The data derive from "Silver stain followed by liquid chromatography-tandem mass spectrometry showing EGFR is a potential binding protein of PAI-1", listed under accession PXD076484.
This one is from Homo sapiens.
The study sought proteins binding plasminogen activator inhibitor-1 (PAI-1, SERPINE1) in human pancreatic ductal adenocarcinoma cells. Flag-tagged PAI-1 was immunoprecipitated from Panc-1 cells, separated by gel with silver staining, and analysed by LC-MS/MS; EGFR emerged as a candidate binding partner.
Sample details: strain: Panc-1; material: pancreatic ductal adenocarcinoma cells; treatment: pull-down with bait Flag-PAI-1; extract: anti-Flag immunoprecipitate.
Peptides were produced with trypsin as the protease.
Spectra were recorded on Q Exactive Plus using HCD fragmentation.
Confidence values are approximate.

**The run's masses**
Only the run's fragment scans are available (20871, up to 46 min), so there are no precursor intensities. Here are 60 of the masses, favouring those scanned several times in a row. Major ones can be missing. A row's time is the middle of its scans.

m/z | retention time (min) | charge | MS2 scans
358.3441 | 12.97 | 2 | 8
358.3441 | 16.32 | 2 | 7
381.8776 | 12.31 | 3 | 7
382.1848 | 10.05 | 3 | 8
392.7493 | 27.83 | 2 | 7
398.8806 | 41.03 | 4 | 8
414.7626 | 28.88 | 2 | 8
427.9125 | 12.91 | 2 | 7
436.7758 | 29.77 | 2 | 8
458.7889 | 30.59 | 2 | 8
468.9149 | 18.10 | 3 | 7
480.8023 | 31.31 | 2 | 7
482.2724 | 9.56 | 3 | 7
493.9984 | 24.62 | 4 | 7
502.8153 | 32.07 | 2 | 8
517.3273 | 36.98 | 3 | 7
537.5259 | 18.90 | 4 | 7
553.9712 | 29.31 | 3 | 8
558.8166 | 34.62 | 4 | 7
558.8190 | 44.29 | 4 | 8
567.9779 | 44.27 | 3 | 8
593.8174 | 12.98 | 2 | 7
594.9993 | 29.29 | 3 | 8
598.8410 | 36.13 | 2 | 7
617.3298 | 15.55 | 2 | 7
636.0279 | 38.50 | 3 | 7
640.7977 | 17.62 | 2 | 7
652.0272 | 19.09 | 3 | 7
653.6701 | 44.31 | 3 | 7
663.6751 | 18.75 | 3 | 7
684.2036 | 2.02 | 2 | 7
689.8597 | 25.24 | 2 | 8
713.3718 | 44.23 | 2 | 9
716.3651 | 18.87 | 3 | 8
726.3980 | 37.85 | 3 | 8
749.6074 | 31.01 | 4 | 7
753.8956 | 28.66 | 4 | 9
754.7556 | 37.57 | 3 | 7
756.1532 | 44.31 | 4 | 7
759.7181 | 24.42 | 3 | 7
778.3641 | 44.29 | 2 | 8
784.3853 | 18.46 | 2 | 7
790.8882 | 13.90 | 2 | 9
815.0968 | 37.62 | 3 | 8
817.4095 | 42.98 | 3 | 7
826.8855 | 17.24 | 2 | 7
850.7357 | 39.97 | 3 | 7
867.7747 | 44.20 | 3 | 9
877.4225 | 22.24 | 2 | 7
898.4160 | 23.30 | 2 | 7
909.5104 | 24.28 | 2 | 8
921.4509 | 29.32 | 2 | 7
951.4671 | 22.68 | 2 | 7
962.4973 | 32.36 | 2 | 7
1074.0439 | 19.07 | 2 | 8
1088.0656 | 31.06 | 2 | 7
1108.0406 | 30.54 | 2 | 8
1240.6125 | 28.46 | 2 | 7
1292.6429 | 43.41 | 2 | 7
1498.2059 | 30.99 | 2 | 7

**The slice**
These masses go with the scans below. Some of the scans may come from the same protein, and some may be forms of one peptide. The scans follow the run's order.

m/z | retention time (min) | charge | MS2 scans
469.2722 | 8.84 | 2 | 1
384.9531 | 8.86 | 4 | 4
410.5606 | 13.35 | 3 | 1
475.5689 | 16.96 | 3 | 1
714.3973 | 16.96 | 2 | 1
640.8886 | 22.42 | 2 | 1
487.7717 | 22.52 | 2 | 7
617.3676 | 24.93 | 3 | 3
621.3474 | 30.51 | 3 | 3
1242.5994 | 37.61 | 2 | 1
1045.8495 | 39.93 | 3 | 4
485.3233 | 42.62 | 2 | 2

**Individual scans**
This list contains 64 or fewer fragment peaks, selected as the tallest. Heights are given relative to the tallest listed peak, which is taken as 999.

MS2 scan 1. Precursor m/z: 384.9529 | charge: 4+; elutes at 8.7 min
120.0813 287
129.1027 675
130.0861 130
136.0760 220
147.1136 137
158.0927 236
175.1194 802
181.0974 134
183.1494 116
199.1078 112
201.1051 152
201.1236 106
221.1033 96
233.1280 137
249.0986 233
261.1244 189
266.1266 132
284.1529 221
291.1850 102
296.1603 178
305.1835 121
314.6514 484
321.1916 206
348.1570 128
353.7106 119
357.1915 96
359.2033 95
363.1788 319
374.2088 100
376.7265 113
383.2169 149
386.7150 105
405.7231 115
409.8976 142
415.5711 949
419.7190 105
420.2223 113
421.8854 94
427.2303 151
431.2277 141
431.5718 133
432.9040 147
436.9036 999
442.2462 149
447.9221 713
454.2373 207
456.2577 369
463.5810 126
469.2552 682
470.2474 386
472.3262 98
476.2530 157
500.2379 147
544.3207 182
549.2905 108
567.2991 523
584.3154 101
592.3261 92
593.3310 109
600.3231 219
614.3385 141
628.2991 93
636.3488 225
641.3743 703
What each peak is: 175.1194 y1 +R | 641.3743 y5 | 321.1916 y5^2+ | 442.2462 y7^2+ +QN | 567.2991 b5 | 284.1529 b5^2+ | 158.0927 y1-17 | 549.2905 b5-18
Candidate sequences:
1. LTSHQSQNLQQPR (moderate)
Source protein: E3 ubiquitin-protein ligase RFWD3 (RFWD3, Q6PCD5), if the peptide is right

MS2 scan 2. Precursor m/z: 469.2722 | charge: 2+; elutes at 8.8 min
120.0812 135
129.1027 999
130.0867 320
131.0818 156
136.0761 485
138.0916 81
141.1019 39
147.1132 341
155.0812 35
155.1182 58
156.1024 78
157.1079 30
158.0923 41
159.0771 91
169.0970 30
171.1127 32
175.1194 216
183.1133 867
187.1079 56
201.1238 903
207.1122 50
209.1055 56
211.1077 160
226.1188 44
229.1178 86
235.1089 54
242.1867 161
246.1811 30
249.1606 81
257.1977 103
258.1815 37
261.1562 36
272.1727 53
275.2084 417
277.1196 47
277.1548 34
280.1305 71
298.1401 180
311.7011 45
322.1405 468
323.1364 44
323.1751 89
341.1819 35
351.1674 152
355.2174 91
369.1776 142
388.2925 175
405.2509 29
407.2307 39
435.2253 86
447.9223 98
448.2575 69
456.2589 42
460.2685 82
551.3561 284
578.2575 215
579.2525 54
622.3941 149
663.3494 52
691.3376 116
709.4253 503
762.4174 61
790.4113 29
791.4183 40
What each peak is: 147.1132 y1 +K | 275.2084 y2 +K | 388.2925 y3 +I | 551.3561 y4 +Y | 622.3941 y5 +A | 311.7011 y5^2+ | 709.4253 y6 +S | 355.2174 y6^2+ | 229.1178 b2 +EV | 129.1027 y1-18 | 130.0867 y1-17 | 257.1977 y2-18 | 258.1815 y2-17 | 211.1077 b2-18 | 298.1401 b3-18 | 369.1776 b4-18 | 201.1238 a2 | 460.2685 parent-18^2+ | 131.0818 SA-28 internal | 159.0771 SA internal | 169.0970 VS-18 internal | 187.1079 VS internal | 207.1122 AY-28 internal | 235.1089 AY internal | 242.1867 IK internal | 249.1606 YI-28 internal | 277.1548 YI internal | 322.1405 SAY internal | 405.2509 YIK internal | 435.2253 SAYI internal | 136.0761 imm Y
Candidate sequences:
1. EVSAYIKK (very high)
Source protein: Elongation factor 1-alpha 2 (EEF1A2, Q05639)

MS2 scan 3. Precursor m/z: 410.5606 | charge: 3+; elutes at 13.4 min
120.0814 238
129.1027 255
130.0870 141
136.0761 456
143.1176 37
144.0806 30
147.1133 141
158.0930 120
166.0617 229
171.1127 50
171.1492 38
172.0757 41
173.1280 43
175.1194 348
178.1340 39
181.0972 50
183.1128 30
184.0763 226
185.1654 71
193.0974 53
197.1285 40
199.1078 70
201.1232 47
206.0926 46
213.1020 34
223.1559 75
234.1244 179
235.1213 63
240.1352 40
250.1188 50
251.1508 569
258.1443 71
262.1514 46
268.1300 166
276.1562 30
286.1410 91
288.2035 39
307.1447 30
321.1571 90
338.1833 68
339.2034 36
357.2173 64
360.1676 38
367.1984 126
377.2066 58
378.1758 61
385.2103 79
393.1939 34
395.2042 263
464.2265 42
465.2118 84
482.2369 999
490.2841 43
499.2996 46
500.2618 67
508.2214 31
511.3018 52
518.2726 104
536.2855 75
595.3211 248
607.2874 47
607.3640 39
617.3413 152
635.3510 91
What each peak is: 175.1194 y1 +R | 338.1833 y2 +Y | 395.2042 y3 +G | 482.2369 y4 +S | 595.3211 y5 +I | 251.1508 b2 +IH | 536.2855 b5 +PTS | 635.3510 b6 +V | 158.0930 y1-17 | 321.1571 y2-17 | 378.1758 y3-17 | 464.2265 y4-18 | 465.2118 y4-17 | 518.2726 b5-18 | 617.3413 b6-18 | 223.1559 a2 | 171.1127 PT-28 internal | 173.1280 IS-28 internal | 181.0972 PT-18 internal | 183.1128 IS-18 internal | 199.1078 PT internal | 201.1232 IS internal | 235.1213 HP internal | 240.1352 ISG-18 internal | 258.1443 ISG internal | 268.1300 PTS-18 internal | 286.1410 PTS internal | 385.2103 PTSV internal | 136.0761 imm Y
Candidate sequences:
1. IHPTSVISGYR (very high)
Source protein: T-complex protein 1 subunit alpha (TCP1, P17987)

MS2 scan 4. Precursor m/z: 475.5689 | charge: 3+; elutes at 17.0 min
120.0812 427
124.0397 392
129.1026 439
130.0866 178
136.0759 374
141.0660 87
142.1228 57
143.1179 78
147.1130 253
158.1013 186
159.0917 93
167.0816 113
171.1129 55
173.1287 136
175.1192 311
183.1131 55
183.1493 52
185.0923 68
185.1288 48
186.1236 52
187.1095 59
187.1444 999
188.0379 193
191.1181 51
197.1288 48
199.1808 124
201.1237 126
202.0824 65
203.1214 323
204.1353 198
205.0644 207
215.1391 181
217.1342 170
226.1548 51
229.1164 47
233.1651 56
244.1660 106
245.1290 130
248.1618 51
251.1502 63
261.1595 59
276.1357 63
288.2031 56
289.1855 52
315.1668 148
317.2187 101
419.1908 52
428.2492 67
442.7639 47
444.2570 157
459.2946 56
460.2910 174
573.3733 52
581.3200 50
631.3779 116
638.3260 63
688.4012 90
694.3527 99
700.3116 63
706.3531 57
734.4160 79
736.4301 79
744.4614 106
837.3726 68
What each peak is: 147.1130 y1 +K | 700.3116 y6 | 837.3726 y7 +H | 419.1908 y7^2+ | 129.1026 y1-18 | 130.0866 y1-17 | 638.3260 y11-18^2+ | 203.1214 a2 | 120.0812 imm F | 136.0759 imm Y
Candidate sequences:
1. MVPFLHSDSTYK (high)
Source protein: tRNA (guanine(10)-N(2))-methyltransferase TRMT11 (TRMT11, Q7Z4G4)

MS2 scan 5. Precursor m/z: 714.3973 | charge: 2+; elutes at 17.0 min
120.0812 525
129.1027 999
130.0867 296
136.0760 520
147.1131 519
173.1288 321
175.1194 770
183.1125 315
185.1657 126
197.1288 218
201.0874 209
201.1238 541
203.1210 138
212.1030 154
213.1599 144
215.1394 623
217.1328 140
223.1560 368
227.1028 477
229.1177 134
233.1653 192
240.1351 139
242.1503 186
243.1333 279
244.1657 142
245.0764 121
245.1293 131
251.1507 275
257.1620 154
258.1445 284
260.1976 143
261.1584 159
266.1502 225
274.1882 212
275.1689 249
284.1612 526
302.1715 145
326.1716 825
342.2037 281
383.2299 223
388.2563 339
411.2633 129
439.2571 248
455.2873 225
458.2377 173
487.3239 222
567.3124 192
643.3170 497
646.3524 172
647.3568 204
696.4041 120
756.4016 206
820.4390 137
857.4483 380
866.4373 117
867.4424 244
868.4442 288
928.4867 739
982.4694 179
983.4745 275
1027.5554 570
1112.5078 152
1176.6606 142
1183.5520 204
What each peak is: 175.1194 y1 +R | 458.2377 y4 +GPE | 643.3170 y6 +GQ | 756.4016 y7 +L | 857.4483 y8 +T | 928.4867 y9 +A | 1027.5554 y10 +V | 201.1238 b2 +VT | 302.1715 b3 +T | 183.1125 b2-18 | 284.1612 b3-18 | 383.2299 b4-18 | 173.1288 a2
Candidate sequences:
1. VTTVVATLGQGPER (very high)
Source protein: Glycogen synthase kinase-3 alpha (GSK3A, P49840)

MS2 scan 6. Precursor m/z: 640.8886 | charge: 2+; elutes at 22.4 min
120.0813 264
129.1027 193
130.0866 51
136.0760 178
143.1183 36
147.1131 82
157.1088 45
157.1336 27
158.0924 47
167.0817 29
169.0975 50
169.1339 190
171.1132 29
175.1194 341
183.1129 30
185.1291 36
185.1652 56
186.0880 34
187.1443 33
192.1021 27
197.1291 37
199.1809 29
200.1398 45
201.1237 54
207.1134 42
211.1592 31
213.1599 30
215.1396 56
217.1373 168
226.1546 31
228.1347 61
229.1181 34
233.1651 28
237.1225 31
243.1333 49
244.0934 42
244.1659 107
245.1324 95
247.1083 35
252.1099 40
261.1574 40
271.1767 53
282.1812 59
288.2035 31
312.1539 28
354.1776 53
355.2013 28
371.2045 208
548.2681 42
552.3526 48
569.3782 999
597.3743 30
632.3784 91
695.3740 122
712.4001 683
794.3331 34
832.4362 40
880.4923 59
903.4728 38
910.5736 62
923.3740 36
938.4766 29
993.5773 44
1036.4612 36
What each peak is: 175.1194 y1 +R | 288.2035 y2 +L | 569.3782 y5 +PAL | 910.5736 y8 +ILD | 371.2045 b3 +RVD | 597.3743 b5 +IL | 712.4001 b6 +D | 880.4923 b8 +PA | 993.5773 b9 +L | 157.1088 y1-18 | 158.0924 y1-17 | 271.1767 y2-17 | 552.3526 y5-17 | 354.1776 b3-17 | 695.3740 b6-17 | 632.3784 parent-17^2+ | 157.1336 AL-28 internal | 169.0975 PA internal | 185.1291 AL internal | 201.1237 DI-28 internal | 229.1181 DI internal | 282.1812 PAL internal
Candidate sequences:
1. RVDILDPALLR (very high)
Source protein: 26S proteasome regulatory subunit 6A (PSMC3, P17980)

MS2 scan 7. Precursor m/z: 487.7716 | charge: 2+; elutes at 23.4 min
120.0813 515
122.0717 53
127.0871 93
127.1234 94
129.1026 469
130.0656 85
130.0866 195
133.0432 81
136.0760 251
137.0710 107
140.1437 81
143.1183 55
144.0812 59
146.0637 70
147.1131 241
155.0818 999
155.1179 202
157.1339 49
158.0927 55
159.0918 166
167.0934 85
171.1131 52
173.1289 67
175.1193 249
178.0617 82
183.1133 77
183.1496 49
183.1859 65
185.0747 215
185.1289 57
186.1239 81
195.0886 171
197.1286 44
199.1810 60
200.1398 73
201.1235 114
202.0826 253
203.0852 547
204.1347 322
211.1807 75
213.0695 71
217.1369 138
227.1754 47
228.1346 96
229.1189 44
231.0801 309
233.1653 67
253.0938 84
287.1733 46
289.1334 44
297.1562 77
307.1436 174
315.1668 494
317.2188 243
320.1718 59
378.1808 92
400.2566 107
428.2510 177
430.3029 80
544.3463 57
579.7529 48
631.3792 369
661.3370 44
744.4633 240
What each peak is: 147.1131 y1 +K | 204.1347 y2 +G | 544.3463 y6 | 129.1026 y1-18 | 130.0866 y1-17 | 186.1239 y2-18
Candidate sequences:
1. ELGMAVLGGK (low)
Source protein: Zinc finger protein ZPR1 (ZPR1, O75312), if the peptide is right

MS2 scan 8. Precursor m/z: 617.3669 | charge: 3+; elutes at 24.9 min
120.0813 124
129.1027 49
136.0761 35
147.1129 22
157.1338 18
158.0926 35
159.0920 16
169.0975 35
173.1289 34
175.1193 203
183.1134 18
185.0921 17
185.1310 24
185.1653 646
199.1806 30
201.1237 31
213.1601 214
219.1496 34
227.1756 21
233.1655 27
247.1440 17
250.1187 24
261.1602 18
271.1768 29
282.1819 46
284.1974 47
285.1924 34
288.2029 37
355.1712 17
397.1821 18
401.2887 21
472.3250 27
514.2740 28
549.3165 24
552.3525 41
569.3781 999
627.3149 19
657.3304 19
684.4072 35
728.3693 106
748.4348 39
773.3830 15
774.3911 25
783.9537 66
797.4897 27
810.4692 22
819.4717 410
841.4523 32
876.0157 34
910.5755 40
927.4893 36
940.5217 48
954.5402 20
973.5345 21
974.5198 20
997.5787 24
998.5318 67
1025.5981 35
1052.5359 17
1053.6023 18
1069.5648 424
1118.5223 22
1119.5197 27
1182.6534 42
Against scan 6, the neutral mass is about 569.32 Da heavier. Shared peaks include scan 6's y1, y2, y5 and y8. Moved by the same mass: scan 6's b3 to 940.5217 (b9 here).
What each peak is: 175.1193 y1 +R | 288.2029 y2 +L | 401.2887 y3 +L | 472.3250 y4 +A | 569.3781 y5 +P | 285.1924 y5^2+ | 684.4072 y6 +D | 797.4897 y7 +L | 910.5755 y8 +I | 1025.5981 y9 +D | 748.4348 y13^2+ | 783.9537 y14^2+ +A | 819.4717 y15^2+ +A | 876.0157 y16^2+ +I | 213.1601 b2 +VI | 284.1974 b3 +A | 940.5217 b9 | 1053.6023 b10 +I | 158.0926 y1-17 | 271.1768 y2-17 | 552.3525 y5-17 | 810.4692 y15-18^2+ | 185.1653 a2 | 169.0975 PA internal | 199.1806 IL-28 internal | 227.1756 IL internal | 282.1819 PAL internal
Candidate sequences:
1. VIAATNRVDILDPALLR (very high)
Source protein: 26S proteasome regulatory subunit 6A (PSMC3, P17980)

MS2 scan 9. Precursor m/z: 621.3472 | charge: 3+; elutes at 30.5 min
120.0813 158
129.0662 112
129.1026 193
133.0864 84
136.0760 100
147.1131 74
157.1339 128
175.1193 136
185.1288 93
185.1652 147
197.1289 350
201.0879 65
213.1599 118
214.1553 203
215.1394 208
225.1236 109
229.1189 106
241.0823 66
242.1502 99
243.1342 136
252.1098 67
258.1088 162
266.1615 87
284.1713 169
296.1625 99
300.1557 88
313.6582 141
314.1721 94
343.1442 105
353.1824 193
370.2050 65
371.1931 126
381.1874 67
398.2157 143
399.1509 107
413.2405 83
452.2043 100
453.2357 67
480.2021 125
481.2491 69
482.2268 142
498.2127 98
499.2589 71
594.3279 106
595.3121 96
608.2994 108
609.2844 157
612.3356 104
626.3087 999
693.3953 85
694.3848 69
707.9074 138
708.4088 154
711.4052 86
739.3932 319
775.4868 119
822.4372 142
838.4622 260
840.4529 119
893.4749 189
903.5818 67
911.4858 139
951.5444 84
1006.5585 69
What each peak is: 147.1131 y1 +K | 284.1713 y2 +H | 398.2157 y3 +N | 626.3087 y5 +PM | 313.6582 y5^2+ | 739.3932 y6 +L | 838.4622 y7 +V | 951.5444 y8 +I | 242.1502 b2 +QI | 370.2050 b3 +Q | 612.3356 b5 +EL | 711.4052 b6 +V | 840.4529 b7 +E | 911.4858 b8 +A | 129.1026 y1-18 | 266.1615 y2-18 | 381.1874 y3-17 | 609.2844 y5-17 | 225.1236 b2-17 | 353.1824 b3-17 | 482.2268 b4-17 | 594.3279 b5-18 | 595.3121 b5-17 | 693.3953 b6-18 | 694.3848 b6-17 | 822.4372 b7-18 | 893.4749 b8-18 | 1006.5585 b9-18 | 214.1553 a2 | 157.1339 AI-28 internal | 185.1288 AI internal | 185.1652 LV-28 internal | 201.0879 EA internal | 213.1599 LV internal | 215.1394 EL-28 internal | 229.1189 VE internal | 243.1342 EL internal | 252.1098 NH internal | 258.1088 QE internal | 296.1625 EAI-18 internal | 300.1557 VEA internal | 314.1721 EAI internal | 343.1442 PMN internal | 371.1931 IQE internal | 413.2405 LVEA internal | 480.2021 PMNH internal
Candidate sequences:
1. QIQELVEAIVLPMNHK (very high)
Source protein: 26S proteasome regulatory subunit 6A (PSMC3, P17980)

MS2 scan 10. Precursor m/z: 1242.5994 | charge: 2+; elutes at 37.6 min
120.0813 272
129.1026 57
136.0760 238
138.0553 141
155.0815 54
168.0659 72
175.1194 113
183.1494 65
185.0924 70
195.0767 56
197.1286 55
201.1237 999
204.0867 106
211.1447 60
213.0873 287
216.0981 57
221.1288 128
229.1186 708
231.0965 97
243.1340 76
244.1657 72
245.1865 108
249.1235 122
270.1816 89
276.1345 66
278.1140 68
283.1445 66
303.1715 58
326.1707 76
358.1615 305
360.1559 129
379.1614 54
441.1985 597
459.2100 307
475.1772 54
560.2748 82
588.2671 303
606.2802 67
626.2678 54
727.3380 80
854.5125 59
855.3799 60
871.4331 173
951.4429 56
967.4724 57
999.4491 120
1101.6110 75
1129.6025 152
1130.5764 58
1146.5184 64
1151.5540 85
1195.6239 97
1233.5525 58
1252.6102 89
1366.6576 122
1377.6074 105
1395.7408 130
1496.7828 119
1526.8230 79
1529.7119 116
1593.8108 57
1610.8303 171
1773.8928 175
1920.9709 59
What each peak is: none made
Candidate sequences: no reliable match

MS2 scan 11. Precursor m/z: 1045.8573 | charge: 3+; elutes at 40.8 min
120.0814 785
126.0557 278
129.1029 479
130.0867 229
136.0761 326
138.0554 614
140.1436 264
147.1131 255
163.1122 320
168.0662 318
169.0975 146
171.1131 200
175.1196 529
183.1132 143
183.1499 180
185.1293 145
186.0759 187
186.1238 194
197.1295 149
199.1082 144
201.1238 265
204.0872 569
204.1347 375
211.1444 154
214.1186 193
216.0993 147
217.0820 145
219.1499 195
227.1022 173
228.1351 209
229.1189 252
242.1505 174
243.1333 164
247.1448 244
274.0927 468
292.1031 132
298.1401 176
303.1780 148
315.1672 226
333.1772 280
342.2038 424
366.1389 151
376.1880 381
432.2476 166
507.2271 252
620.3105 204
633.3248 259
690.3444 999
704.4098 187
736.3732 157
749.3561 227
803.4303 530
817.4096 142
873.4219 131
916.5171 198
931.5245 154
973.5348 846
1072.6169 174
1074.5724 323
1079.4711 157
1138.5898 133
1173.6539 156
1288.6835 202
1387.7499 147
What each peak is: 147.1131 y1 +K | 204.1347 y2 +G | 333.1772 y3 +E | 432.2476 y4 +V | 633.3248 y6 +SN | 690.3444 y7 +G | 803.4303 y8 +L | 916.5171 y9 +I | 973.5348 y10 +G | 1072.6169 y11 +V | 1173.6539 y12 +T | 1288.6835 y13 +D | 1387.7499 y14 +V | 247.1448 b2 +VF | 376.1880 b3 +E | 507.2271 b4 +M | 620.3105 b5 +I | 749.3561 b6 +E | 1079.4711 b9 +SQD | 129.1029 y1-18 | 130.0867 y1-17 | 186.1238 y2-18 | 315.1672 y3-18 | 219.1499 a2 | 171.1131 IG internal | 183.1132 TV-18 internal | 199.1082 PT internal | 201.1238 TV internal | 214.1186 NV internal | 216.0993 SQ internal | 217.0820 ES internal | 228.1351 GVA internal | 229.1189 VE internal | 243.1333 IE internal | 120.0814 imm F
Candidate sequences:
1. VFEMIESQDPTMIGVAVDTVGILGSNVEGK (very high)
Source protein: 26S proteasome non-ATPase regulatory subunit 5 (PSMD5, Q16401)

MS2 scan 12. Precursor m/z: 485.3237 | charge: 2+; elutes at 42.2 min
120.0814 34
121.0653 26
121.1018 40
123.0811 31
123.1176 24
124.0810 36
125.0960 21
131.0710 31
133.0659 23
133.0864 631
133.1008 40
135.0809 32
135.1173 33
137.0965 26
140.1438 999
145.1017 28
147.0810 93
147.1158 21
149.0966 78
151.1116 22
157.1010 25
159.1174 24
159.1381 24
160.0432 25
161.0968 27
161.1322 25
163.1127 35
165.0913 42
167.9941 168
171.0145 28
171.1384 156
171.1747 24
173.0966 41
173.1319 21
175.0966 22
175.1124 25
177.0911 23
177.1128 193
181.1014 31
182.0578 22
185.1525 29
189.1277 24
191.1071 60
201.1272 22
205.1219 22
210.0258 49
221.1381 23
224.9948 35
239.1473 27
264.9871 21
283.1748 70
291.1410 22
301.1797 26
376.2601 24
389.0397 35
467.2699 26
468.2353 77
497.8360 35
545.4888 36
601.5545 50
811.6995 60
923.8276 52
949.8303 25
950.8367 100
What each peak is: none made
Candidate sequences: none found

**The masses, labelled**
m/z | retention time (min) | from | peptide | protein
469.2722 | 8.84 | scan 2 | EVSAYIKK | EEF1A2
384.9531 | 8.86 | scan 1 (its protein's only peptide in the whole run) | LTSHQSQNLQQPR (uncertain) | RFWD3, if the peptide is right (rests on one peptide)
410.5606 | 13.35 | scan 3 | IHPTSVISGYR | TCP1
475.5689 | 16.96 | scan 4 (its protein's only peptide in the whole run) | MVPFLHSDSTYK | TRMT11 (rests on one peptide)
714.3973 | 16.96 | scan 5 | VTTVVATLGQGPER | GSK3A
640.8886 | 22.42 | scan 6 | RVDILDPALLR | PSMC3
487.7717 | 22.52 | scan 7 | ELGMAVLGGK (uncertain) | ZPR1, if the peptide is right
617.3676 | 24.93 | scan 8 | VIAATNRVDILDPALLR | PSMC3
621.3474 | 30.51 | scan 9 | QIQELVEAIVLPMNHK | PSMC3
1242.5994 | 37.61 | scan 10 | unlabelled | -
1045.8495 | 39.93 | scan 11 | VFEMIESQDPTMIGVAVDTVGILGSNVEGK | PSMD5
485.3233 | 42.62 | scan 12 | unlabelled | -

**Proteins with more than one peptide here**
- Scans 6, 8 and 9: 3 peptides of 26S proteasome regulatory subunit 6A (PSMC3, P17980). These scans cover residues 194-209 and 328-344 of its 439 residues.